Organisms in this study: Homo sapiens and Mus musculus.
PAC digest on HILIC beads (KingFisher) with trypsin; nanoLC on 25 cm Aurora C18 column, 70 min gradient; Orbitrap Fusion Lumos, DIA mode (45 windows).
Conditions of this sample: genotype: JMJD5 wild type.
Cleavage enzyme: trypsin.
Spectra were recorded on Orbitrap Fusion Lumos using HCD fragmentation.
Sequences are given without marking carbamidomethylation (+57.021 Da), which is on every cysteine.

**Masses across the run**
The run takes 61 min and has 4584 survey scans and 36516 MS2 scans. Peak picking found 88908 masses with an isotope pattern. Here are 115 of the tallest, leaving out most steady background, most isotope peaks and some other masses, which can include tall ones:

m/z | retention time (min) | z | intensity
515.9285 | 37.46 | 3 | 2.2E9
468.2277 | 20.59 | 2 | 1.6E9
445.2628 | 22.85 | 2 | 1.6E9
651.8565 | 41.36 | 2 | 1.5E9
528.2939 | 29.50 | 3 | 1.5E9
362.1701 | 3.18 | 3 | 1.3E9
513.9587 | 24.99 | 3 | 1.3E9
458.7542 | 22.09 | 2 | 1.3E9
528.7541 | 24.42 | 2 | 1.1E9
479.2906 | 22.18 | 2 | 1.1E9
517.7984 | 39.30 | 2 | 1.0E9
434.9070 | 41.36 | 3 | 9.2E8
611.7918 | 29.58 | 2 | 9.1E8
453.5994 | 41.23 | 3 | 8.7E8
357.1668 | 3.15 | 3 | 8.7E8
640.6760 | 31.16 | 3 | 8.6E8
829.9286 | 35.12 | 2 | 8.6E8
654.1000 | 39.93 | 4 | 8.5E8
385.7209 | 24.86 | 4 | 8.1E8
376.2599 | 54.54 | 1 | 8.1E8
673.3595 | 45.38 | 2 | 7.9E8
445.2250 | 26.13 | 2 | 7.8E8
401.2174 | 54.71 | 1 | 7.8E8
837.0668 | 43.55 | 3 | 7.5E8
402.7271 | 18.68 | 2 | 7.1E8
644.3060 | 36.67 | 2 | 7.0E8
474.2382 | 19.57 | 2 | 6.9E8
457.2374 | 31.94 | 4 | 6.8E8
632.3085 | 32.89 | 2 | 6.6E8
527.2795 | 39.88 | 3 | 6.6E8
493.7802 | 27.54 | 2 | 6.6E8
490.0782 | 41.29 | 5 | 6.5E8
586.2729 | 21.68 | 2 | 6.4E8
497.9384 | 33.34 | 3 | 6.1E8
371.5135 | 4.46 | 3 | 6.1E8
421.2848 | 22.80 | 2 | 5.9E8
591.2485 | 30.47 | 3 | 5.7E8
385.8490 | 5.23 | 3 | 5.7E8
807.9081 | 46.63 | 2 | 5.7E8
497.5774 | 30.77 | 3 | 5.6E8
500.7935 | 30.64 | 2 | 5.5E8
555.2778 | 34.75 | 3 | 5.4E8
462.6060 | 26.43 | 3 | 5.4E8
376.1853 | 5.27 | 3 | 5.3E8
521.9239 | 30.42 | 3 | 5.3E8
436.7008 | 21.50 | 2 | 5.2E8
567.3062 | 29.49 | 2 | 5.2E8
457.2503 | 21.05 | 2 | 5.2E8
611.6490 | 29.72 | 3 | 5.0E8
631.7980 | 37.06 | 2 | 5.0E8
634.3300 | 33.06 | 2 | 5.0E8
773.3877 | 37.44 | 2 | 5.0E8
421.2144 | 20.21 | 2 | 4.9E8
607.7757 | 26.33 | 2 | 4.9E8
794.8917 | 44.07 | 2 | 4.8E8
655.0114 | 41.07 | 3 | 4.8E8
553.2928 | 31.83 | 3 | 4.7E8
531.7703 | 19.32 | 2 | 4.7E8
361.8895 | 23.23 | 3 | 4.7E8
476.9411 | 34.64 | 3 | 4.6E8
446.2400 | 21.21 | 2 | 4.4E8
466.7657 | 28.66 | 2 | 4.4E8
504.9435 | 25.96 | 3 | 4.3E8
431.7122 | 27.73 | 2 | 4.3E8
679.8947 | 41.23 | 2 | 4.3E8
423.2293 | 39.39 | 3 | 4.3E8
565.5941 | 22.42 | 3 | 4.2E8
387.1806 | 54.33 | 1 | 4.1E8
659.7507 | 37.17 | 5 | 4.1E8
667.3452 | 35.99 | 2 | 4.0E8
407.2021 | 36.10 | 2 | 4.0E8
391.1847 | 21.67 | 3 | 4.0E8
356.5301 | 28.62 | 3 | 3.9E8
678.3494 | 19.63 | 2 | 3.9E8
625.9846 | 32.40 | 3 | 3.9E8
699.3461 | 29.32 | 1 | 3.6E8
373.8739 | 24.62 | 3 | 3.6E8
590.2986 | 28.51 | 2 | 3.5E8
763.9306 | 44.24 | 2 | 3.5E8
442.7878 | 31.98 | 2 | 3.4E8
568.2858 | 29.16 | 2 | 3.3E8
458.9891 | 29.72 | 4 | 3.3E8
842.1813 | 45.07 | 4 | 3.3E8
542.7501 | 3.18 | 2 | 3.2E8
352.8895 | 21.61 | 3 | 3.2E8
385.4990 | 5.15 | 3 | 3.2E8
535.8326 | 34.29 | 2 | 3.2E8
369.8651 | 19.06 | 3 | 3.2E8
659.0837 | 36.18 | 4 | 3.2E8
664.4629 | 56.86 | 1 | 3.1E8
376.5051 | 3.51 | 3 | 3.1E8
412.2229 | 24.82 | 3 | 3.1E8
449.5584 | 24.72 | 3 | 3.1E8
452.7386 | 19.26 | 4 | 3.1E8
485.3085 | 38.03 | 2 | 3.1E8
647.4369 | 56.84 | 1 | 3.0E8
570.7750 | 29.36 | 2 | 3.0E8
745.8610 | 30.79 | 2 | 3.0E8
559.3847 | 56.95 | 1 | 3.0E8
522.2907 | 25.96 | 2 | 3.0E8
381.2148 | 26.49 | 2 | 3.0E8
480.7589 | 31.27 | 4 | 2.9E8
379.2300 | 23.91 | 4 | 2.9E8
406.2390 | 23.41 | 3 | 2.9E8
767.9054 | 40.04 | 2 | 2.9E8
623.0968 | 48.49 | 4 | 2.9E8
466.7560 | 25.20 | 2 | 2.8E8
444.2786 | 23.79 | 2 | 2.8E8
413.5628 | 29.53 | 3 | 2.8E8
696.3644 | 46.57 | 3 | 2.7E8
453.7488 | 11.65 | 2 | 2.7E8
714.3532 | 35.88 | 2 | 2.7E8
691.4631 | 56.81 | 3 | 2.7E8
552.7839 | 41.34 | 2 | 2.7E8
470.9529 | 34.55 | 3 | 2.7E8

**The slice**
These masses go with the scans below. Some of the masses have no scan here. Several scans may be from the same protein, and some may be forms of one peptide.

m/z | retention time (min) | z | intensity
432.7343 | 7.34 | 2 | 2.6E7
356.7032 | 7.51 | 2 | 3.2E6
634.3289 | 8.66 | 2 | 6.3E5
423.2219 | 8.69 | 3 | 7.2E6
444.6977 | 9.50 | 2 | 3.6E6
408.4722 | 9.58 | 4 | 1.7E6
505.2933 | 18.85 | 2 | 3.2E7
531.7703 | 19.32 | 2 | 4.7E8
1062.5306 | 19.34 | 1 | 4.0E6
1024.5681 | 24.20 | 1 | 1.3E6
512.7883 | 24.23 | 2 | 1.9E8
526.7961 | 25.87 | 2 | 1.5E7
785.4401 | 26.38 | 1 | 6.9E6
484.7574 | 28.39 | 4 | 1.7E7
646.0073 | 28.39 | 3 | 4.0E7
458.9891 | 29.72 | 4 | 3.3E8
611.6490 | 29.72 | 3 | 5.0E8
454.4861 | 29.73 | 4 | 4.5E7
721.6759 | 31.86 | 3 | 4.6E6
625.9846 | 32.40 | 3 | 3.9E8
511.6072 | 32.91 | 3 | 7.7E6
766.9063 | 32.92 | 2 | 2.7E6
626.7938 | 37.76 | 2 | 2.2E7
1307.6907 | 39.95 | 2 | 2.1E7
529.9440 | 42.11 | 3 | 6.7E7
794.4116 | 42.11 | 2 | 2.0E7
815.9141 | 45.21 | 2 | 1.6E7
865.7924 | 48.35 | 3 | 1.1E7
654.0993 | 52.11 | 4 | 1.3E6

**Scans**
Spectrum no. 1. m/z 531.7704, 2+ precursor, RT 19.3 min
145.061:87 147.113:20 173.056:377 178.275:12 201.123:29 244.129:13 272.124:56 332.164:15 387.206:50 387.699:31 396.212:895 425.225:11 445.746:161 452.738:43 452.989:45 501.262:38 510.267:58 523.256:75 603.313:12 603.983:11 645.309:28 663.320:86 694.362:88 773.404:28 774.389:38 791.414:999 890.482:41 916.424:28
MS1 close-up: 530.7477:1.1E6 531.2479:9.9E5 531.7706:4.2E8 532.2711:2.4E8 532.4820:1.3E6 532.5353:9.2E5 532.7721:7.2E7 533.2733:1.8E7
Assignment: [+43.0058]-EVPGNRGYK (highly likely, 90%)
From: Pre-mRNA-splicing factor ISY1 homolog (ISY1, Q9ULR0)
Ion assignments: a1 at 145.061 | y1 at 147.113 | b1 at 173.056 | a2 at 244.129 | b2 at 272.124 | y7-NH3²⁺ at 387.699 | y7²⁺ at 396.212 | PGNR internal at 425.225 | y8²⁺ at 445.746 | precursor-NH3²⁺ at 523.256 | PGNRGY internal at 645.309 | y6 at 694.362 | y7-NH3 at 774.389 | y7 at 791.414 | y8 at 890.482 | b8 at 916.424

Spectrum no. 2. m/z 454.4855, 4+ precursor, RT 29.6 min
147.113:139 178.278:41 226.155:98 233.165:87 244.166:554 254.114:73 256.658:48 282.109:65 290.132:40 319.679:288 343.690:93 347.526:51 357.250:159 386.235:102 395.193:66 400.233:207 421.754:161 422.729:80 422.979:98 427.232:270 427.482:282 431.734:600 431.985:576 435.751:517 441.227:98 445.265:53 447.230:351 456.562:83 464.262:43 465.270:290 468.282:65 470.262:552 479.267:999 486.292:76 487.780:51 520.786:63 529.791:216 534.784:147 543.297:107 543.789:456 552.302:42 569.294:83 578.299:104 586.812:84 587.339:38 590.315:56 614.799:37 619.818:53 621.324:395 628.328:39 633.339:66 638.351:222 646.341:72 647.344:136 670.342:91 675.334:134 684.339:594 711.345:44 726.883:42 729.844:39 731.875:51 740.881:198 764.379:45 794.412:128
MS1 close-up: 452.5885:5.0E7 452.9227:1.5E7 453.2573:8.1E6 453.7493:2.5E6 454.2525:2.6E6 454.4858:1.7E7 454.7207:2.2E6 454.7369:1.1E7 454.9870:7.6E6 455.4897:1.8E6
Assignment: ERRPFLAS[-18.0106]ECTELPK (about even, 45%); alternatively ERRPFLASE[-18.0106]CTELPK (about even, 40%)
From: Pre-mRNA-splicing factor ISY1 homolog (ISY1, Q9ULR0)
Ion assignments (best match): y1 at 147.113 | y2-H2O at 226.155 | y2 at 244.166 | b5²⁺ at 343.690 | y3 at 357.250 | b6²⁺ at 400.233 | b7²⁺ at 435.751 | y4-H2O at 468.282 | b8²⁺ at 470.262 | y4 at 486.292 | b9²⁺ at 534.784 | y5 at 587.339 | b10²⁺ at 614.799 | b12²⁺ at 729.844

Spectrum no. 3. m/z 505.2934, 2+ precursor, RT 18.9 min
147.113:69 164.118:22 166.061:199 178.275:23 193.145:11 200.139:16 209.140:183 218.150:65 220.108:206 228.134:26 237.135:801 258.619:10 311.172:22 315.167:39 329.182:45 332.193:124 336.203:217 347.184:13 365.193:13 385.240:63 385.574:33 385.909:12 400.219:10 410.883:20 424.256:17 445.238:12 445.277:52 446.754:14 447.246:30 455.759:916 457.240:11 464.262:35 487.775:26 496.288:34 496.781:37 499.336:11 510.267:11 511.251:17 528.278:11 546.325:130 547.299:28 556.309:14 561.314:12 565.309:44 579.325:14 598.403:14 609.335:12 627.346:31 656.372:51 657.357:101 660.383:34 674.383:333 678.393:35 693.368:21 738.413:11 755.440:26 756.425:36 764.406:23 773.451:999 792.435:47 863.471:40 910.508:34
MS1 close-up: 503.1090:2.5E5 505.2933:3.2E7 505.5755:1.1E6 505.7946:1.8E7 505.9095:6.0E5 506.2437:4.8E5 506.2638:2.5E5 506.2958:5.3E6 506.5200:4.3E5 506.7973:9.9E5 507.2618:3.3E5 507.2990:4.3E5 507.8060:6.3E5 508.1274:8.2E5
Assignment: VHVQTINAK (almost certain, 99%)
From: HAUS augmin-like complex subunit 2 (HAUS2, Q9NVX0)
Ion assignments: y1 at 147.113 | y2-H2O at 200.139 | a2 at 209.140 | y2 at 218.150 | VQ internal at 228.134 | b2 at 237.135 | y3-NH3 at 315.167 | y6-NH3²⁺ at 329.182 | y3 at 332.193 | b3 at 336.203 | HVQ internal at 365.193 | TINA internal at 400.219 | y4 at 445.277 | y8-H2O²⁺ at 446.754 | y8-NH3²⁺ at 447.246 | y8²⁺ at 455.759 | QTIN internal at 457.240 | b4 at 464.262 | precursor-H2O²⁺ at 496.288 | precursor-NH3²⁺ at 496.781 | y5 at 546.325 | b5-H2O at 547.299 | b5 at 565.309 | y6-H2O at 656.372 | y6-NH3 at 657.357 | b6-H2O at 660.383 | y6 at 674.383 | b6 at 678.393 | y7-H2O at 755.440 | y7-NH3 at 756.425 | y7 at 773.451 | b7 at 792.435 | b8 at 863.471 | y8 at 910.508

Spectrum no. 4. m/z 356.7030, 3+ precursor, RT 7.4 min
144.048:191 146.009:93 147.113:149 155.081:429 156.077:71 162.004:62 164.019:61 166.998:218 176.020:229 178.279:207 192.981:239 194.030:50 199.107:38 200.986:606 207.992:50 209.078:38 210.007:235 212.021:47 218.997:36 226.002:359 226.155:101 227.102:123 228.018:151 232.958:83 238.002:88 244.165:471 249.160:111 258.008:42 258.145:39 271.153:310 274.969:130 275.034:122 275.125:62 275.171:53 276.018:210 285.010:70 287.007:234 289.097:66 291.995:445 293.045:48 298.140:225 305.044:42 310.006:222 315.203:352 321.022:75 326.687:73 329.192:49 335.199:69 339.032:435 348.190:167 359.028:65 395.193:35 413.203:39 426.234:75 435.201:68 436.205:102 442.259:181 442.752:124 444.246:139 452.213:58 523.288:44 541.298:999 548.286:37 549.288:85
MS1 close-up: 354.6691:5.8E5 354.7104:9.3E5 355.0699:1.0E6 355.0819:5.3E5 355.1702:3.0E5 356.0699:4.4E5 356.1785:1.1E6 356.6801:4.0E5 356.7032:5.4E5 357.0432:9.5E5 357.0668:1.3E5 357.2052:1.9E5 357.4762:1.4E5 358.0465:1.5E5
Assignment: no peptide assigned

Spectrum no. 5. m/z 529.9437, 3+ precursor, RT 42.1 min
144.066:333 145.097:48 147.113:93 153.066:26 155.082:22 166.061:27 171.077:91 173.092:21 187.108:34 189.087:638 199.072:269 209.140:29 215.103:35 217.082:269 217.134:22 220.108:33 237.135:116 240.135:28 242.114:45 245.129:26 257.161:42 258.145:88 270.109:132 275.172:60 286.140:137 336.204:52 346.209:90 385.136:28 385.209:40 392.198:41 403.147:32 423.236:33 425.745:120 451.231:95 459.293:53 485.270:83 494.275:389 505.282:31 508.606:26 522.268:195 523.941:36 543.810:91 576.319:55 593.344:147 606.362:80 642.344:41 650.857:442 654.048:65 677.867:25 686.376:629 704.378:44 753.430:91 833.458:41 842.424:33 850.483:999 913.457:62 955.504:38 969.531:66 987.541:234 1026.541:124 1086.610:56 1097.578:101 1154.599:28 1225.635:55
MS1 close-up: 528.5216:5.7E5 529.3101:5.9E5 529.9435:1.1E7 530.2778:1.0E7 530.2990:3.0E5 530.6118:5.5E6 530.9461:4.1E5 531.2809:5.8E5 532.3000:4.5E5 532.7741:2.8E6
Assignment: DTADVVHPFFLAQK (almost certain, 99%)
From: HAUS augmin-like complex subunit 2 (HAUS2, Q9NVX0)
Ion assignments: TA-CO internal at 145.097 | y1 at 147.113 | TA-H2O internal at 155.082 | TA internal at 173.092 | DV-CO internal at 187.108 | a2 at 189.087 | b2-H2O at 199.072 | VH-CO internal at 209.140 | DV internal at 215.103 | b2 at 217.082 | PF-CO internal at 217.134 | VH internal at 237.135 | PF internal at 245.129 | y2-H2O at 257.161 | y2-NH3 at 258.145 | b3-H2O at 270.109 | y2 at 275.172 | ADV internal at 286.140 | VVH internal at 336.204 | y3 at 346.209 | b4-H2O at 385.136 | ADVV internal at 385.209 | PFF internal at 392.198 | b4 at 403.147 | y7²⁺ at 425.745 | DVVH internal at 451.231 | y4 at 459.293 | y8²⁺ at 494.275 | PFFL internal at 505.282 | precursor-H2O³⁺ at 523.941 | y9²⁺ at 543.810 | PFFLA internal at 576.319 | y10²⁺ at 593.344 | y5 at 606.362 | y11-NH3²⁺ at 642.344 | y11²⁺ at 650.857 | y12-NH3²⁺ at 677.867 | y12²⁺ at 686.376 | PFFLAQ internal at 704.378 | y6 at 753.430 | y7-NH3 at 833.458 | y7 at 850.483 | y8 at 987.541 | y9 at 1086.610

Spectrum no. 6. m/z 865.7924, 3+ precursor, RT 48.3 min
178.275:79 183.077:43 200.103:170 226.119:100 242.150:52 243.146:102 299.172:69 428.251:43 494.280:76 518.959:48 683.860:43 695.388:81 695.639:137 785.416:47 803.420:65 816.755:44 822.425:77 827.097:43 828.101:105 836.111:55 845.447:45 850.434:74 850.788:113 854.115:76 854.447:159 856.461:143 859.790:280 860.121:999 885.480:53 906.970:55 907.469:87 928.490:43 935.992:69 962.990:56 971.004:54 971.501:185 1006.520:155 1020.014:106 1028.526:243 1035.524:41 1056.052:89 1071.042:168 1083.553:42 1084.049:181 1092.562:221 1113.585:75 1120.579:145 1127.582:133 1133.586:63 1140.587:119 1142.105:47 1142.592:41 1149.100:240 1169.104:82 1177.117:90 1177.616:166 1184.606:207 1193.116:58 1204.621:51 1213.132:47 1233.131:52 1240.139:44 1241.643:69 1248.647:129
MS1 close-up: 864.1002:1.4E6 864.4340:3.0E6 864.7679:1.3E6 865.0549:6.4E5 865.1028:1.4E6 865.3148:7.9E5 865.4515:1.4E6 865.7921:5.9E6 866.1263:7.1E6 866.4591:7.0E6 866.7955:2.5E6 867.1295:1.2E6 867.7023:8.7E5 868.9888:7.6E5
Assignment: none found

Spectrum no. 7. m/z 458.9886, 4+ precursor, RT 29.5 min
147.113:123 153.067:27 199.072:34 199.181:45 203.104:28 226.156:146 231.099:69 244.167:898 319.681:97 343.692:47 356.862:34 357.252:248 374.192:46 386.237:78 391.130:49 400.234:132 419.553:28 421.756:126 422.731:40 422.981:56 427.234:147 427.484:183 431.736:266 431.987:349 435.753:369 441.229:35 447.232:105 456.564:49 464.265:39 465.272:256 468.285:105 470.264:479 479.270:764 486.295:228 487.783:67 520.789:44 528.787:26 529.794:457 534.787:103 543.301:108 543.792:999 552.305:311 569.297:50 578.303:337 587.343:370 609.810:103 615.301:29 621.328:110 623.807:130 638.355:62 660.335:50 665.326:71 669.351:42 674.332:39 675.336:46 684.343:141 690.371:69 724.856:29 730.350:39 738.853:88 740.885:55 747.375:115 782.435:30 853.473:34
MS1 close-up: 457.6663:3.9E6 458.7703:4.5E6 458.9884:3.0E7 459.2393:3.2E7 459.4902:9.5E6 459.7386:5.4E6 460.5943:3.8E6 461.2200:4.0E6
Assignment: ERRPFLASECTELPK (almost certain, 99%)
From: Pre-mRNA-splicing factor ISY1 homolog (ISY1, Q9ULR0)
Ion assignments: y1 at 147.113 | TE-CO internal at 203.104 | y2-H2O at 226.156 | TE internal at 231.099 | y2 at 244.167 | b5²⁺ at 343.692 | y3 at 357.252 | y6²⁺ at 374.192 | ECT internal at 391.130 | b6²⁺ at 400.234 | b7²⁺ at 435.753 | y4-H2O at 468.285 | b8-H2O²⁺ at 470.264 | b8²⁺ at 479.270 | y4 at 486.295 | b9-H2O²⁺ at 534.787 | b9²⁺ at 543.792 | y5 at 587.343 | b10²⁺ at 623.807 | b11-H2O²⁺ at 665.326 | b5-NH3 at 669.351 | b11²⁺ at 674.332 | y6-NH3 at 730.350 | b12²⁺ at 738.853 | y6 at 747.375 | b6-NH3 at 782.435 | b7-NH3 at 853.473

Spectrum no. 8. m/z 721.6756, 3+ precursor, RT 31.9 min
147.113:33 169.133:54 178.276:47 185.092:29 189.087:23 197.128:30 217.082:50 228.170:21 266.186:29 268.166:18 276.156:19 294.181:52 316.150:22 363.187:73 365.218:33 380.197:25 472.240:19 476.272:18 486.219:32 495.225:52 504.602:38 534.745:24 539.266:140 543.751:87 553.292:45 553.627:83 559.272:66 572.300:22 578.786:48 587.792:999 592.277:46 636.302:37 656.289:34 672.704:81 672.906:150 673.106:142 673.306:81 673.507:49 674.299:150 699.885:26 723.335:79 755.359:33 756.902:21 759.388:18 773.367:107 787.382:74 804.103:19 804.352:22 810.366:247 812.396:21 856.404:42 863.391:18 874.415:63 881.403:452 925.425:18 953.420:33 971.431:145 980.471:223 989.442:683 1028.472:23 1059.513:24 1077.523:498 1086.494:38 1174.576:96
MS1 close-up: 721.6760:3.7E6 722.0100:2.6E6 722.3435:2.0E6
Assignment: TDVKDDLSDPPVASSCISEK (almost certain, 99%)
From: Spindle and kinetochore-associated protein 3 (SKA3, Q8IX90)
Ion assignments: y1 at 147.113 | PV-CO internal at 169.133 | a2 at 189.087 | PV internal at 197.128 | b2 at 217.082 | VK internal at 228.170 | PVA internal at 268.166 | y2 at 276.156 | PPV internal at 294.181 | b3 at 316.150 | y3 at 363.187 | PPVA internal at 365.218 | KDDL internal at 472.240 | y4 at 476.272 | b9-H2O²⁺ at 486.219 | b9²⁺ at 495.225 | b10-H2O²⁺ at 534.745 | y10²⁺ at 539.266 | b10²⁺ at 543.751 | b5 at 559.272 | y11-H2O²⁺ at 578.786 | y11²⁺ at 587.792 | b11²⁺ at 592.277 | y5 at 636.302 | b6-H2O at 656.289 | b6 at 674.299 | y6 at 723.335 | b15-H2O²⁺ at 755.359 | a7 at 759.388 | b7 at 787.382 | y7 at 810.366 | b8-H2O at 856.404 | y8-H2O at 863.391 | b8 at 874.415 | y8 at 881.403 | b9-H2O at 971.431 | y9 at 980.471 | b9 at 989.442 | y10-H2O at 1059.513 | y10 at 1077.523 | b10 at 1086.494 | y11 at 1174.576

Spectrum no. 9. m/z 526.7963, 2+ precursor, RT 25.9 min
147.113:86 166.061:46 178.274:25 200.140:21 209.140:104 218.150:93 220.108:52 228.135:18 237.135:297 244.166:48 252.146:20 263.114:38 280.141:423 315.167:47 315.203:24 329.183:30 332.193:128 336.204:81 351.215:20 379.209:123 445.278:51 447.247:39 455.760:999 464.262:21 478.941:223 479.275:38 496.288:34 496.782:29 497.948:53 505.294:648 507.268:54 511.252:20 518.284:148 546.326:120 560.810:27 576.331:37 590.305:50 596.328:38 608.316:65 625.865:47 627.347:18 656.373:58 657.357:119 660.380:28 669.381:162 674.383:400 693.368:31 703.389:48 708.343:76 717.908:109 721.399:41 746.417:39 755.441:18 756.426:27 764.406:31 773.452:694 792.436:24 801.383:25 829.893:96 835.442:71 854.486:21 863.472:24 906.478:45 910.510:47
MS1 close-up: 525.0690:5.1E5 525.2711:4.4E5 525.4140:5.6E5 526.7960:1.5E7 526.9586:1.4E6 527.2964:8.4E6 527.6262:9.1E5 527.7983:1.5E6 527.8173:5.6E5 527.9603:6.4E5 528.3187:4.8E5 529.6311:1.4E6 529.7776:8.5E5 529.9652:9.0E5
Against scan 3, this peptide measures about 43.01 Da heavier. The peaks in common include scan 3's y2, y3, y4, y5, y6, y7, y8 and y8²⁺. Shifted by that mass: scan 3's b2 to 280.141, b3 to 379.209, b4 to 507.268, b5 to 608.316, b6 to 721.399.
Assignment: [+43.0058]-VHVQTINAK (highly likely, 85%)
From: HAUS augmin-like complex subunit 2 (HAUS2, Q9NVX0)
Ion assignments: y1 at 147.113 | y2-H2O at 200.140 | HV-CO internal at 209.140 | y2 at 218.150 | VQ internal at 228.135 | HV internal at 237.135 | a2 at 252.146 | b2 at 280.141 | y3-NH3 at 315.167 | y6-NH3²⁺ at 329.183 | y3 at 332.193 | a3 at 351.215 | b3 at 379.209 | y4 at 445.278 | y8-NH3²⁺ at 447.247 | y8²⁺ at 455.760 | a4 at 479.275 | b4 at 507.268 | precursor-NH3²⁺ at 518.284 | y5 at 546.326 | b5-H2O at 590.305 | b5 at 608.316 | y6-H2O at 656.373 | y6-NH3 at 657.357 | y6 at 674.383 | b6-H2O at 703.389 | b6 at 721.399 | y7-H2O at 755.441 | y7-NH3 at 756.426 | y7 at 773.452 | b7 at 835.442 | b8 at 906.478 | y8 at 910.510

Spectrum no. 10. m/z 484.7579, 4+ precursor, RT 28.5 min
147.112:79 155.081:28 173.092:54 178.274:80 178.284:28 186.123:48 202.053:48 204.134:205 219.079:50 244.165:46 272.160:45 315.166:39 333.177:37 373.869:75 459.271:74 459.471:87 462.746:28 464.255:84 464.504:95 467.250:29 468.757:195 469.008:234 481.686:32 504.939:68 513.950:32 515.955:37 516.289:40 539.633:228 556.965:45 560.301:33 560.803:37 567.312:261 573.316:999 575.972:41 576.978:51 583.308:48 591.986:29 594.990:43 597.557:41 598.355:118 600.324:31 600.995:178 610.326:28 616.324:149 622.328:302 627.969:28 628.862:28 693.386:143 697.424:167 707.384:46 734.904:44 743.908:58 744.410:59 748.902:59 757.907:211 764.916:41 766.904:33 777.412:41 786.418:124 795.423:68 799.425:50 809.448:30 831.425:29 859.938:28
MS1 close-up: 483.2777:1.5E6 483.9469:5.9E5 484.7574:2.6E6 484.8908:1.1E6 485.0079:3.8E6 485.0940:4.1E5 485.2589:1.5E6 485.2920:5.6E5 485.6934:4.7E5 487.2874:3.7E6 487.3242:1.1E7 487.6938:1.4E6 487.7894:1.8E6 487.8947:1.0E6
Assignment: AM[+15.9949]TALARFRQAQLEEGK (highly likely, 90%)
From: Pre-mRNA-splicing factor ISY1 homolog (ISY1, Q9ULR0)
Ion assignments: y1 at 147.112 | b2-CH4SO at 155.081 | y2-H2O at 186.123 | y2 at 204.134 | b2 at 219.079 | y3-H2O at 315.166 | y3 at 333.177 | precursor-CH4SO⁴⁺ at 468.757 | precursor-CH4SO⁴⁺ isotope at 469.008 | y13³⁺ at 515.955 | y13³⁺ isotope at 516.289 | y14³⁺ at 539.633 | y15³⁺ at 573.316 | y16³⁺ at 622.328 | y13-NH3²⁺ at 764.916

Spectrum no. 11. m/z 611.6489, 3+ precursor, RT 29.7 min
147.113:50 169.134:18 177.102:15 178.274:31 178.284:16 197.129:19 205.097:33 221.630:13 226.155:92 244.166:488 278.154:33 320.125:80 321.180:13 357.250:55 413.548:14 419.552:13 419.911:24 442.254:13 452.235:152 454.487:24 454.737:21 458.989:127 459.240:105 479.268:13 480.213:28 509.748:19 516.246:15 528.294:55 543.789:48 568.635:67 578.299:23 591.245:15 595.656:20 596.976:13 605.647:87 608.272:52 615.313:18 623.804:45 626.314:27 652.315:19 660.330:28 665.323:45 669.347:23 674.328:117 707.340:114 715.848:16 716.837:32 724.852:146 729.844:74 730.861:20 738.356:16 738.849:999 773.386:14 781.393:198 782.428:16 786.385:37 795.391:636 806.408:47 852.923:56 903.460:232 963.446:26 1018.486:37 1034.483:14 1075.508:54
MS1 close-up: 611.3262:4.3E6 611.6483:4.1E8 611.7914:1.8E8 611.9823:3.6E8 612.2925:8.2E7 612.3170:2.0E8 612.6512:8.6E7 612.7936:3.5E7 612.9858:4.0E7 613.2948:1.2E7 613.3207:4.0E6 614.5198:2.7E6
Same neutral mass as scan 7, in a different charge state and at about the same time. The peaks in common include that scan's b8²⁺, b9²⁺, b10²⁺, b11²⁺, b12²⁺, y1, y2 and y3.
Assignment: ERRPFLASECTELPK (almost certain, 99%)
From: Pre-mRNA-splicing factor ISY1 homolog (ISY1, Q9ULR0)
Ion assignments: y1 at 147.113 | b3²⁺ at 221.630 | y2-H2O at 226.155 | y2 at 244.166 | y3 at 357.250 | b3 at 442.254 | b8²⁺ at 479.268 | b9²⁺ at 543.789 | y14³⁺ at 568.635 | precursor-H2O³⁺ at 605.647 | b10²⁺ at 623.804 | b11-H2O²⁺ at 665.323 | b5-NH3 at 669.347 | b11²⁺ at 674.328 | b12-H2O²⁺ at 729.844 | b12²⁺ at 738.849 | b6-NH3 at 782.428 | b13-H2O²⁺ at 786.385 | b13²⁺ at 795.391 | y8 at 963.446 | y9 at 1034.483
Further peaks fit a co-eluting peptide: FGDPVVQSDMK (2+, m/z 611.79): b2 at 205.097 | y2 at 278.154 | b3 at 320.125 | y4 at 480.213 | b5 at 516.246 | y5 at 608.272 | b6 at 615.313 | y6 at 707.340 | y7 at 806.408 | y8 at 903.460 | y9 at 1018.486 | y10 at 1075.508

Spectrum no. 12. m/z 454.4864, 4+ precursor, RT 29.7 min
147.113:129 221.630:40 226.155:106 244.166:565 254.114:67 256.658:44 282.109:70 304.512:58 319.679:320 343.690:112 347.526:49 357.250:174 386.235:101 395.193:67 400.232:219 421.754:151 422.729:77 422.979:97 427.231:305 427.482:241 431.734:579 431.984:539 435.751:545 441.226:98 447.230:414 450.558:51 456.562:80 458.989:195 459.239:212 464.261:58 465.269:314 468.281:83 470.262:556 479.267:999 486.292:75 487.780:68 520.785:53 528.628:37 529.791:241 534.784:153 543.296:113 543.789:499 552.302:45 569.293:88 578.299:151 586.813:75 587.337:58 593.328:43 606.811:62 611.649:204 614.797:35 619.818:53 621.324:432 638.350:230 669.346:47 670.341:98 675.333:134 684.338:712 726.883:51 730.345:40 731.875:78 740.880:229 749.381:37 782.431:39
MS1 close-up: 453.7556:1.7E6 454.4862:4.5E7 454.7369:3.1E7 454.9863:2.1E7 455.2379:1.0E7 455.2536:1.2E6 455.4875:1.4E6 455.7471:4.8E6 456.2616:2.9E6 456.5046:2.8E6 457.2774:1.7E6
Assignment: ERRPFLAS[-18.0106]ECTELPK (about even, 50%); alternatively ERRPFLASE[-18.0106]CTELPK (about even, 40%)
From: Pre-mRNA-splicing factor ISY1 homolog (ISY1, Q9ULR0)
Ion assignments (best match): y1 at 147.113 | b3²⁺ at 221.630 | y2-H2O at 226.155 | y2 at 244.166 | b5²⁺ at 343.690 | y3 at 357.250 | b6²⁺ at 400.232 | b7²⁺ at 435.751 | y4-H2O at 468.281 | b8²⁺ at 470.262 | y4 at 486.292 | b9²⁺ at 534.784 | y5 at 587.337 | b10²⁺ at 614.797 | b5-NH3 at 669.346 | y6-NH3 at 730.345 | b6-NH3 at 782.431

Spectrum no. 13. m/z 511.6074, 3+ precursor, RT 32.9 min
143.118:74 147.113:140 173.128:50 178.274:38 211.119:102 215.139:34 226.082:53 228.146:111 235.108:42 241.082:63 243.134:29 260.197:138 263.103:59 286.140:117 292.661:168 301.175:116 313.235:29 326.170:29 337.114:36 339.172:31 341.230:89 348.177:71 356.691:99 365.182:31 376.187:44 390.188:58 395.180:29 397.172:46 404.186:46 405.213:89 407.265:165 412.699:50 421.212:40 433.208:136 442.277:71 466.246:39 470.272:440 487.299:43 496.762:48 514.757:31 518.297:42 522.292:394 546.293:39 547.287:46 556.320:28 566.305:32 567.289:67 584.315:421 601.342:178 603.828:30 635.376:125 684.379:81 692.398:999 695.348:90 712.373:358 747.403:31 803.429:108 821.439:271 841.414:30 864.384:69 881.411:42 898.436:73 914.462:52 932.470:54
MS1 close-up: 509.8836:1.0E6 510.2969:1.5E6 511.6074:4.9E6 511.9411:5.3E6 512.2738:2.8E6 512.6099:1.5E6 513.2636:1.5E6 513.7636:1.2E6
Assignment: ARLENQEGIDFIK (almost certain, 99%)
From: Spindle and kinetochore-associated protein 3 (SKA3, Q8IX90)
Ion assignments: y1 at 147.113 | b2-NH3 at 211.119 | LE-CO internal at 215.139 | b2 at 228.146 | DF-CO internal at 235.108 | LE internal at 243.134 | y2 at 260.197 | DF internal at 263.103 | GID internal at 286.140 | b5²⁺ at 292.661 | a3 at 313.235 | b3 at 341.230 | b6-NH3²⁺ at 348.177 | b6²⁺ at 356.691 | IDF internal at 376.187 | y3 at 407.265 | b7-NH3²⁺ at 412.699 | b7²⁺ at 421.212 | GIDF internal at 433.208 | a4 at 442.277 | y8-H2O²⁺ at 466.246 | b4 at 470.272 | y4 at 522.292 | a5 at 556.320 | b5-H2O at 566.305 | b5-NH3 at 567.289 | b5 at 584.315 | y5 at 635.376 | a6 at 684.379 | y6 at 692.398 | b6-NH3 at 695.348 | b6 at 712.373 | y7-H2O at 803.429 | y7 at 821.439 | b7 at 841.414 | b8-NH3 at 881.411 | b8 at 898.436 | y8-NH3 at 932.470

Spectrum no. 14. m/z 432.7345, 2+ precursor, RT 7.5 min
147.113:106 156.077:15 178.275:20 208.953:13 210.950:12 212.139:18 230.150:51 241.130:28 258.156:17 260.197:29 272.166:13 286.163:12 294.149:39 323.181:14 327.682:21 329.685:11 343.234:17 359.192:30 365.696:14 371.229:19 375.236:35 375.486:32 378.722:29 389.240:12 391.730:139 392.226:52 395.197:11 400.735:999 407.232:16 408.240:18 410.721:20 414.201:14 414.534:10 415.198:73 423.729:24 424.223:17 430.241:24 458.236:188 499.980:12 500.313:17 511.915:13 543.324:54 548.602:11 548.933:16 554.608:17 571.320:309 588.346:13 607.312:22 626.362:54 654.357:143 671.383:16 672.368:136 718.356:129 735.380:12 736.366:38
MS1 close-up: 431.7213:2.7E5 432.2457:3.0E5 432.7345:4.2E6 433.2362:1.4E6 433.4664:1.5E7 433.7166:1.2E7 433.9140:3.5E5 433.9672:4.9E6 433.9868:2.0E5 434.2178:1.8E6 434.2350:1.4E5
Assignment: TRAELM[+15.9949]K (highly likely, 95%)
From: Pre-mRNA-splicing factor ISY1 homolog (ISY1, Q9ULR0)
Ion assignments: y1 at 147.113 | y2-CH4SO at 230.150 | b2-NH3 at 241.130 | b2 at 258.156 | b5²⁺ at 286.163 | y2 at 294.149 | y3-CH4SO at 343.234 | precursor-CH4SO²⁺ at 400.735 | y3 at 407.232 | precursor-H2O²⁺ at 423.729 | precursor-NH3²⁺ at 424.223 | a4 at 430.241 | b4 at 458.236 | a5 at 543.324 | b5 at 571.320 | y5 at 607.312 | b6-CH4SO at 654.357 | b6 at 718.356

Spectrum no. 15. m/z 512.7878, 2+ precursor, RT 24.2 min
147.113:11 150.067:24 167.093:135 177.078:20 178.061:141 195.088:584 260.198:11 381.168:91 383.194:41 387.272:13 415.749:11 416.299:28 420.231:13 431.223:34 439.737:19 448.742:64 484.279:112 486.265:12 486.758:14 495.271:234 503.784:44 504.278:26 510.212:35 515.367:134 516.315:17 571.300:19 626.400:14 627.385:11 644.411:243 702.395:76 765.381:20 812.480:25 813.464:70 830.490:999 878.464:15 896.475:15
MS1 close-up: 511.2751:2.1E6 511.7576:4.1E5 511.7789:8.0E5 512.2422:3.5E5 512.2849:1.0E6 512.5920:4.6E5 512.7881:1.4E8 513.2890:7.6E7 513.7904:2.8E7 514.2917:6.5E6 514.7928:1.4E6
Assignment: GHWEVRIK (almost certain, 99%)
From: Pre-mRNA-splicing factor ISY1 homolog (ISY1, Q9ULR0)
Ion assignments: y1 at 147.113 | a2 at 167.093 | b2-H2O at 177.078 | b2 at 195.088 | y2 at 260.198 | b3 at 381.168 | b6²⁺ at 383.194 | y6²⁺ at 415.749 | y3 at 416.299 | b7-NH3²⁺ at 431.223 | b7²⁺ at 439.737 | y7²⁺ at 484.279 | precursor-H2O²⁺ at 503.784 | precursor-NH3²⁺ at 504.278 | b4 at 510.212 | y4 at 515.367 | WEVR internal at 571.300 | y5-H2O at 626.400 | y5-NH3 at 627.385 | y5 at 644.411 | b6 at 765.381 | y6-H2O at 812.480 | y6-NH3 at 813.464 | y6 at 830.490 | b7 at 878.464

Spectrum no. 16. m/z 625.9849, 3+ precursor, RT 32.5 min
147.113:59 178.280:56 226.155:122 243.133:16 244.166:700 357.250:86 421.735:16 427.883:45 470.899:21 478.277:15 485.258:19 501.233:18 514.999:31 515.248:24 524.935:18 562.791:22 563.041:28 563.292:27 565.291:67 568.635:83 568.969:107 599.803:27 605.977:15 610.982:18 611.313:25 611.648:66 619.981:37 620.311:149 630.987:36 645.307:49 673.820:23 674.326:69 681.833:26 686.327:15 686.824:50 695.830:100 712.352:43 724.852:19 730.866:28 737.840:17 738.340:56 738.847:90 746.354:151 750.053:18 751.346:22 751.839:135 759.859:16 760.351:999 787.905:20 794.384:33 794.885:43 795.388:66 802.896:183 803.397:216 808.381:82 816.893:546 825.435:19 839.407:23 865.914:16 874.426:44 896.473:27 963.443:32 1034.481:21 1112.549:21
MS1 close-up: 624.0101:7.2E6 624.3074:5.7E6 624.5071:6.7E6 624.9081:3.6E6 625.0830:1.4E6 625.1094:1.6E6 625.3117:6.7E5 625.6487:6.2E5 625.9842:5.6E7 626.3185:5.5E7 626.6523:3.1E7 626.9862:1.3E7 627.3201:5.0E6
Against scan 7, this peptide measures about 43.01 Da heavier. Shared peaks include scan 7's y1, y2 and y3. Shifted by that mass, divided by the ion's charge: that scan's b6²⁺ to 421.735, b9²⁺ to 565.291, b10²⁺ to 645.307, b11²⁺ to 695.830, b12²⁺ to 760.351.
Assignment: [+43.0058]-ERRPFLASECTELPK (more likely than not, 65%)
From: Pre-mRNA-splicing factor ISY1 homolog (ISY1, Q9ULR0), if the peptide is right
Ion assignments: y1 at 147.113 | y2-H2O at 226.155 | b3²⁺ at 243.133 | y2 at 244.166 | y3 at 357.250 | b6²⁺ at 421.735 | b3 at 485.258 | b9²⁺ at 565.291 | y14³⁺ at 568.635 | y14³⁺ isotope at 568.969 | precursor-H2O³⁺ at 619.981 | precursor-NH3³⁺ at 620.311 | b10²⁺ at 645.307 | b11-H2O²⁺ at 686.824 | b11²⁺ at 695.830 | b5-NH3 at 712.352 | b12-H2O²⁺ at 751.346 | b12-NH3²⁺ at 751.839 | b12²⁺ at 760.351 | b13-NH3²⁺ at 808.381 | b13²⁺ at 816.893 | b6-NH3 at 825.435 | b7-NH3 at 896.473 | y8 at 963.443 | y9 at 1034.481 | b9-NH3 at 1112.549

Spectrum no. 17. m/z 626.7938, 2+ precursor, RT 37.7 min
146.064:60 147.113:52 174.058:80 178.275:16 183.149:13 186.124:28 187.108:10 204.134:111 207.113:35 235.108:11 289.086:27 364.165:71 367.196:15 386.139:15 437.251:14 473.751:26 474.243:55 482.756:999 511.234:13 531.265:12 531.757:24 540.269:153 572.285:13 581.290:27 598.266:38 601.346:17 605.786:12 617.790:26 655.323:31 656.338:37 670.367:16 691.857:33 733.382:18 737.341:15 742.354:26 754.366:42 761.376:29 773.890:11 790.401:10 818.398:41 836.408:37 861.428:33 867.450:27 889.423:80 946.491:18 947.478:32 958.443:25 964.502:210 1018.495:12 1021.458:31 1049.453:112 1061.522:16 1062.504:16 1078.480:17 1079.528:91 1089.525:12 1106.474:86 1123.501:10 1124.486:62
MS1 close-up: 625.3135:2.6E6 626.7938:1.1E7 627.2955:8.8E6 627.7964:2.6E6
Assignment: [+42.0106]-MDPIRSFCGK (almost certain, 99%)
From: Spindle and kinetochore-associated protein 3 (SKA3, Q8IX90)
Ion assignments: a1 at 146.064 | y1 at 147.113 | b1 at 174.058 | y2-H2O at 186.124 | y2-NH3 at 187.108 | y2 at 204.134 | SF-CO internal at 207.113 | SF internal at 235.108 | b2 at 289.086 | y3 at 364.165 | b3 at 386.139 | y8-H2O²⁺ at 473.751 | y8-NH3²⁺ at 474.243 | y8²⁺ at 482.756 | y4 at 511.234 | y9-H2O²⁺ at 531.265 | y9-NH3²⁺ at 531.757 | y9²⁺ at 540.269 | y5 at 598.266 | PIRSF internal at 601.346 | precursor-H2O²⁺ at 617.790 | b5 at 655.323 | y6-NH3 at 737.341 | b6 at 742.354 | y6 at 754.366 | PIRSFC internal at 761.376 | a7 at 861.428 | y7 at 867.450 | b7 at 889.423 | y8-H2O at 946.491 | y8-NH3 at 947.478 | y8 at 964.502 | a8 at 1021.458 | b8 at 1049.453 | y9-H2O at 1061.522 | y9-NH3 at 1062.504 | a9 at 1078.480 | y9 at 1079.528 | b9 at 1106.474

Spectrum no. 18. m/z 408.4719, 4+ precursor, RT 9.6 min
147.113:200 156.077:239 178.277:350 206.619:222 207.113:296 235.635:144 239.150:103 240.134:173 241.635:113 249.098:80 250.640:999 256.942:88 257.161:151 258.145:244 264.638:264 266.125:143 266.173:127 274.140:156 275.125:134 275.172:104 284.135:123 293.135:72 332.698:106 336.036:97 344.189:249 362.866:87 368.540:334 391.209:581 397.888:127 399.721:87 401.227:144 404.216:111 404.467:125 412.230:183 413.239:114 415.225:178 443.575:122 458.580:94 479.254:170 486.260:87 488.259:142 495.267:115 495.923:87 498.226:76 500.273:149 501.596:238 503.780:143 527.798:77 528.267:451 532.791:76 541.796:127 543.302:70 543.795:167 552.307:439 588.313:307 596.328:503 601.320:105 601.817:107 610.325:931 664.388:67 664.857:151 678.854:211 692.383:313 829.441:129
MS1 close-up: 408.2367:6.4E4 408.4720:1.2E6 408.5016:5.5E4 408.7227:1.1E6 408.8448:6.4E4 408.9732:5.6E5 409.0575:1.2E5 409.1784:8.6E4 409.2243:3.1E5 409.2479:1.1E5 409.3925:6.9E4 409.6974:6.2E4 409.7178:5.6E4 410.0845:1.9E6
Assignment: SFRHPSRLTHHQK (almost certain, 99%)
From: Zinc finger protein 566 (ZNF566, Q969W8)
Ion assignments: y1 at 147.113 | y3²⁺ at 206.619 | a2 at 207.113 | y2-H2O at 257.161 | y2-NH3 at 258.145 | b4²⁺ at 264.638 | HQ internal at 266.125 | HH internal at 275.125 | y2 at 275.172 | y9³⁺ at 368.540 | b3 at 391.209 | precursor-NH3⁴⁺ at 404.216 | precursor-NH3⁴⁺ isotope at 404.467 | y3 at 412.230 | y8-NH3²⁺ at 495.267 | a4 at 500.273 | y8²⁺ at 503.780 | b4 at 528.267 | b9-H2O²⁺ at 532.791 | b9²⁺ at 541.796 | y9-H2O²⁺ at 543.302 | y9-NH3²⁺ at 543.795 | y9²⁺ at 552.307 | b10-H2O²⁺ at 601.320 | b10-NH3²⁺ at 601.817 | b10²⁺ at 610.325 | b11²⁺ at 678.854 | PSRLTH internal at 692.383

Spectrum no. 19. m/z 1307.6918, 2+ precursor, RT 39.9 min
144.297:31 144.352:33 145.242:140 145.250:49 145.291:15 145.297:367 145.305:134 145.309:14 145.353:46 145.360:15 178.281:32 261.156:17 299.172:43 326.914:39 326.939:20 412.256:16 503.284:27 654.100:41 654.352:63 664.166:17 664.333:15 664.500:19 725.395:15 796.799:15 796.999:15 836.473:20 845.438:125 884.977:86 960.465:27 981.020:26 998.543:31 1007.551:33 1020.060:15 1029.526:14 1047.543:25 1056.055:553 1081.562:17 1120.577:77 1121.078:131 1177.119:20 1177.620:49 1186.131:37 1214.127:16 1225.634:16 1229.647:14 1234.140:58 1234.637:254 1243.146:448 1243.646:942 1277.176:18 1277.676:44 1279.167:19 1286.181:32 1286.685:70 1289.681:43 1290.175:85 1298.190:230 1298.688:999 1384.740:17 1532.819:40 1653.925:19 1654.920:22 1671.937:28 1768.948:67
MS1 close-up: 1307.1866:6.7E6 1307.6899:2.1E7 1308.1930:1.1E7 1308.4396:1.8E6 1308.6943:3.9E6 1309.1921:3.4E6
Assignment: VAQIQNAGLGEFRIRDLNDEINK selected as M+1 (almost certain, 99%)
From: Pre-mRNA-splicing factor ISY1 homolog (ISY1, Q9ULR0)
Ion assignments: y2 at 261.156 | b3 at 299.172 | b4 at 412.256 | y4 at 503.284 | b6 at 654.352 | b7 at 725.395 | y7 at 845.438 | b16²⁺ at 884.977 | y8 at 960.465 | b18²⁺ at 998.543 | b19-NH3²⁺ at 1047.543 | b19²⁺ at 1056.055 | b11 at 1081.562 | b20²⁺ at 1120.577 | b20²⁺ isotope at 1121.078 | b21²⁺ at 1177.119 | b21²⁺ isotope at 1177.620 | b22-NH3²⁺ at 1225.634 | y10 at 1229.647 | b22²⁺ at 1234.140 | b22²⁺ isotope at 1234.637 | precursor-H2O²⁺ at 1298.190 | precursor-NH3²⁺ at 1298.688 | b13 at 1384.740 | y12 at 1532.819 | b15 at 1653.925 | b15 isotope at 1654.920 | b16 at 1768.948

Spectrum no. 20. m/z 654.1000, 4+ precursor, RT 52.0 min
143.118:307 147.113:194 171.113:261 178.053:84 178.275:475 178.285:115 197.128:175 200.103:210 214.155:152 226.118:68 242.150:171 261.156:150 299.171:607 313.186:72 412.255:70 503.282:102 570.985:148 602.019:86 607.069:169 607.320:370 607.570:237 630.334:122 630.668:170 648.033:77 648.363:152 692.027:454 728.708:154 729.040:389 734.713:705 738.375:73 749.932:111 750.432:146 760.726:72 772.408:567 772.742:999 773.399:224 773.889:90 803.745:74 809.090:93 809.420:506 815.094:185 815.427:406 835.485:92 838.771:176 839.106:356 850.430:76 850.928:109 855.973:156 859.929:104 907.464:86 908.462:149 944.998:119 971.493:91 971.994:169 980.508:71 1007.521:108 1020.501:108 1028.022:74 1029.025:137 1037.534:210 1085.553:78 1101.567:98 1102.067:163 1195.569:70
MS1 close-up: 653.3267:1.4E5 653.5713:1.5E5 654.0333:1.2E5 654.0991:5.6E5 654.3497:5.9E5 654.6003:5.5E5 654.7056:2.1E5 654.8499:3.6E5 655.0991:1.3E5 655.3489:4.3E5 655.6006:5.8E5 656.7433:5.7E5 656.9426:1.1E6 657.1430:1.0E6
Assignment: VAQIQNAGLGEFRIRDLNDEINK (almost certain, 99%)
From: Pre-mRNA-splicing factor ISY1 homolog (ISY1, Q9ULR0)
Ion assignments: a2 at 143.118 | y1 at 147.113 | b2 at 171.113 | AGL internal at 242.150 | y2 at 261.156 | b3 at 299.171 | AQI internal at 313.186 | b4 at 412.255 | y4 at 503.282 | y16³⁺ at 630.334 | y16³⁺ isotope at 630.668 | y18³⁺ at 692.027 | y19³⁺ at 734.713 | y20³⁺ at 772.408 | y20³⁺ isotope at 772.742 | y21³⁺ at 815.094 | y21³⁺ isotope at 815.427 | y22³⁺ at 838.771 | y22³⁺ isotope at 839.106 | y16²⁺ at 944.998 | y17-NH3²⁺ at 971.994 | y17²⁺ at 980.508 | y18-NH3²⁺ at 1029.025 | y18²⁺ at 1037.534 | y19²⁺ at 1101.567 | y19²⁺ isotope at 1102.067

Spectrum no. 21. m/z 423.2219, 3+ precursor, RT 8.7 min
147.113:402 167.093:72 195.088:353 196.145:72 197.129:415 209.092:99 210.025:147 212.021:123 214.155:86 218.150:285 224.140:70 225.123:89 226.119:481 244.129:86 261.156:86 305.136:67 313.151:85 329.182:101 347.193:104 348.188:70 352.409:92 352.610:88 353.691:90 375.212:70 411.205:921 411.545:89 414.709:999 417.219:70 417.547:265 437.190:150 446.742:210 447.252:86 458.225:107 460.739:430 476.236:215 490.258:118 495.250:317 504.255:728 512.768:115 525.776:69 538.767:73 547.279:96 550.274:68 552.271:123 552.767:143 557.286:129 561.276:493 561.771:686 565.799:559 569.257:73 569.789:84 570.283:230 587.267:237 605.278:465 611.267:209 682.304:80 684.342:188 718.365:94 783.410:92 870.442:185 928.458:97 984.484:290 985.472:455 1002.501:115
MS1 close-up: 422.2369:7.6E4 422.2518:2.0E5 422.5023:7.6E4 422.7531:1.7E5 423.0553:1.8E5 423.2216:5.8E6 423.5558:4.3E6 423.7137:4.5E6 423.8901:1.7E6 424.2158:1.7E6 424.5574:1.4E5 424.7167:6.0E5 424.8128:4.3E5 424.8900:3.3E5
Assignment: HGQNIRDVSNK (almost certain, 99%)
From: Spindle and kinetochore-associated protein 3 (SKA3, Q8IX90)
Ion assignments: y1 at 147.113 | a2 at 167.093 | b2 at 195.088 | y2-NH3 at 244.129 | y2 at 261.156 | b3-H2O at 305.136 | y3 at 348.188 | b6²⁺ at 353.691 | b7²⁺ at 411.205 | precursor-H2O³⁺ at 417.219 | precursor-NH3³⁺ at 417.547 | b4 at 437.190 | y4 at 447.252 | b8²⁺ at 460.739 | b9-H2O²⁺ at 495.250 | b9²⁺ at 504.255 | b5 at 550.274 | b10-H2O²⁺ at 552.271 | b10-NH3²⁺ at 552.767 | y10-NH3²⁺ at 557.286 | b10²⁺ at 561.276 | y10²⁺ at 565.799

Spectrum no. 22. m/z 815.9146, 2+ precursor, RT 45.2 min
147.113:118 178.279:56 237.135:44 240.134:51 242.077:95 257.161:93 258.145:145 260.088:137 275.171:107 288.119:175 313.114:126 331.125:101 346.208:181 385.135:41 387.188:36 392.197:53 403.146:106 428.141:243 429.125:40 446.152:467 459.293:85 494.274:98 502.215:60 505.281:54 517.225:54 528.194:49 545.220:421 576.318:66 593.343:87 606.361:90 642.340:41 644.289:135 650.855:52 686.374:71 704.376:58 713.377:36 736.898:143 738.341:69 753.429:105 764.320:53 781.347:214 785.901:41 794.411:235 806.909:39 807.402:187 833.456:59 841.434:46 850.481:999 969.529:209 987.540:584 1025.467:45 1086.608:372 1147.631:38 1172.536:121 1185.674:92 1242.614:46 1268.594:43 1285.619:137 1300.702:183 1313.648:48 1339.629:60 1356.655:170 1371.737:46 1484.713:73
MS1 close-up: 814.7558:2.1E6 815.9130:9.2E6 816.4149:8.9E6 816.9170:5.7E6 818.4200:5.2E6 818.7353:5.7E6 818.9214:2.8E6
Against scan 5, this peptide measures about 43.01 Da heavier. Recurring here: that scan's y6, y7, y8, y8²⁺, y9, y10²⁺, y11²⁺ and y12²⁺. Shifted by that mass: scan 5's b2 to 260.088, b4 to 446.152.
Assignment: [+43.0058]-DTADVVHPFFLAQK (about even, 55%)
From: HAUS augmin-like complex subunit 2 (HAUS2, Q9NVX0), if the peptide is right
Ion assignments: y1 at 147.113 | VH internal at 237.135 | b2-H2O at 242.077 | y2-H2O at 257.161 | y2-NH3 at 258.145 | b2 at 260.088 | y2 at 275.171 | TAD internal at 288.119 | b3-H2O at 313.114 | b3 at 331.125 | y3 at 346.208 | TADV internal at 387.188 | PFF internal at 392.197 | b4-H2O at 428.141 | b4 at 446.152 | y4 at 459.293 | y8²⁺ at 494.274 | PFFL internal at 505.281 | a5 at 517.225 | b5 at 545.220 | PFFLA internal at 576.318 | y10²⁺ at 593.343 | y5 at 606.361 | y11-NH3²⁺ at 642.340 | b6 at 644.289 | y11²⁺ at 650.855 | y12²⁺ at 686.374 | PFFLAQ internal at 704.376 | y13²⁺ at 736.898 | y6 at 753.429 | b7 at 781.347 | precursor-H2O²⁺ at 806.909 | precursor-NH3²⁺ at 807.402 | y7-NH3 at 833.456 | y7 at 850.481 | y8 at 987.540 | b9 at 1025.467 | y9 at 1086.608 | b10 at 1172.536 | y10 at 1185.674 | b11 at 1285.619 | y11 at 1300.702 | b12 at 1356.655 | y12 at 1371.737 | b13 at 1484.713

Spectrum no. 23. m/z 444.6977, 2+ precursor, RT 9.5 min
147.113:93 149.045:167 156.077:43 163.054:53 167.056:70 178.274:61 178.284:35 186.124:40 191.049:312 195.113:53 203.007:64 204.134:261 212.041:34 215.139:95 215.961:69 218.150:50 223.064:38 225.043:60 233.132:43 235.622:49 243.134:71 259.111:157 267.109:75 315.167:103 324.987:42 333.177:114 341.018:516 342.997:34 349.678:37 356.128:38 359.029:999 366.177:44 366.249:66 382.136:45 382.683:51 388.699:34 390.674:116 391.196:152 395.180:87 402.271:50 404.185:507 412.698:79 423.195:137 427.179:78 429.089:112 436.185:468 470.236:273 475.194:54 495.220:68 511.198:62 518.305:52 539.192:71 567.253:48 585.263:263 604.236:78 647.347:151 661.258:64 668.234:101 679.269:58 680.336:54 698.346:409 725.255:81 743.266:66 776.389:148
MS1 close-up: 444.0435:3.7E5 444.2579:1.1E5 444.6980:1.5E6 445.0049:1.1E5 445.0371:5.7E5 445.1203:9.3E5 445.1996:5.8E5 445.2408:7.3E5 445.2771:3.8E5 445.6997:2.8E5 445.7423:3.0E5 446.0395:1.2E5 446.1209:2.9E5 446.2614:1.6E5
Assignment: [+43.0058]-M[+15.9949]LDHEGK (highly likely, 90%)
From: Pre-mRNA-splicing factor ISY1 homolog (ISY1, Q9ULR0)
Ion assignments: y1 at 147.113 | a1 at 163.054 | y2-H2O at 186.124 | b1 at 191.049 | y2 at 204.134 | y4²⁺ at 235.622 | y3-H2O at 315.167 | y3 at 333.177 | y6²⁺ at 349.678 | LDH internal at 366.177 | DHE internal at 382.136 | precursor-CH4SO²⁺ at 412.698 | precursor-NH3²⁺ at 436.185 | y4 at 470.236 | LDHE internal at 495.220 | y5-H2O at 567.253 | y5 at 585.263 | y6-H2O at 680.336 | y6 at 698.346

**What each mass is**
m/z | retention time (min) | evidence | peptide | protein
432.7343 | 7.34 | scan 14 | TRAELM[+15.9949]K | ISY1
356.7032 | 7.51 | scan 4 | unknown | -
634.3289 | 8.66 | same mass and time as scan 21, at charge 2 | HGQNIRDVSNK | SKA3
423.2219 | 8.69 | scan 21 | HGQNIRDVSNK | SKA3
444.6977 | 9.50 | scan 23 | [+43.0058]-M[+15.9949]LDHEGK | ISY1
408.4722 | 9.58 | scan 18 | SFRHPSRLTHHQK | ZNF566
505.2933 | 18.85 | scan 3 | VHVQTINAK | HAUS2
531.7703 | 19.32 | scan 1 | [+43.0058]-EVPGNRGYK | ISY1
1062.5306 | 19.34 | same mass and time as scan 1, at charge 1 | [+43.0058]-EVPGNRGYK | ISY1
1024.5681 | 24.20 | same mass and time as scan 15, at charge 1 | GHWEVRIK | ISY1
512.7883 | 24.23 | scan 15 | GHWEVRIK | ISY1
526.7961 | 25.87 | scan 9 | [+43.0058]-VHVQTINAK | HAUS2
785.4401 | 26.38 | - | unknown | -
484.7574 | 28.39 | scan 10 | AM[+15.9949]TALARFRQAQLEEGK | ISY1
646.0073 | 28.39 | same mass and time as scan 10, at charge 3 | AM[+15.9949]TALARFRQAQLEEGK | ISY1
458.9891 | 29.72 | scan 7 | ERRPFLASECTELPK | ISY1
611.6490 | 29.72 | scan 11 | ERRPFLASECTELPK | ISY1
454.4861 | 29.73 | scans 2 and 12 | ERRPFLAS[-18.0106]ECTELPK (site uncertain) | ISY1
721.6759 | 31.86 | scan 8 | TDVKDDLSDPPVASSCISEK | SKA3
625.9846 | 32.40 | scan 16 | [+43.0058]-ERRPFLASECTELPK (uncertain) | ISY1, if the peptide is right
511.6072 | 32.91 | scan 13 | ARLENQEGIDFIK | SKA3
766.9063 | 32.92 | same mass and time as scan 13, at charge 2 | ARLENQEGIDFIK | SKA3
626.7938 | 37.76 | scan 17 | [+42.0106]-MDPIRSFCGK | SKA3
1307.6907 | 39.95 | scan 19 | VAQIQNAGLGEFRIRDLNDEINK selected as M+1 | ISY1
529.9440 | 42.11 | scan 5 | DTADVVHPFFLAQK | HAUS2
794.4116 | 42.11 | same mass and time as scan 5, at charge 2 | DTADVVHPFFLAQK | HAUS2
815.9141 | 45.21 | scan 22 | [+43.0058]-DTADVVHPFFLAQK (uncertain) | HAUS2, if the peptide is right
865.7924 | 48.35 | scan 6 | unknown | -
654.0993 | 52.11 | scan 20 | VAQIQNAGLGEFRIRDLNDEINK | ISY1

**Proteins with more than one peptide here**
- Scans 1, 2, 7, 10, 11, 12, 14, 15, 19, 20 and 23: 7 peptides of Pre-mRNA-splicing factor ISY1 homolog (ISY1, Q9ULR0). These scans cover residues 8-24, 27-41, 57-79, 85-92, 106-121 and 147-153 of its 285 residues. Scan 16 may belong here too.
- Scans 3, 5 and 9: 2 peptides of HAUS augmin-like complex subunit 2 (HAUS2, Q9NVX0). These scans cover residues 75-88 and 227-235 of its 235 residues. Scan 22 may belong here too.
- Scans 8, 13, 17 and 21: 4 peptides of Spindle and kinetochore-associated protein 3 (SKA3, Q8IX90). These scans cover residues 1-10, 65-77, 132-151 and 400-410 of its 412 residues.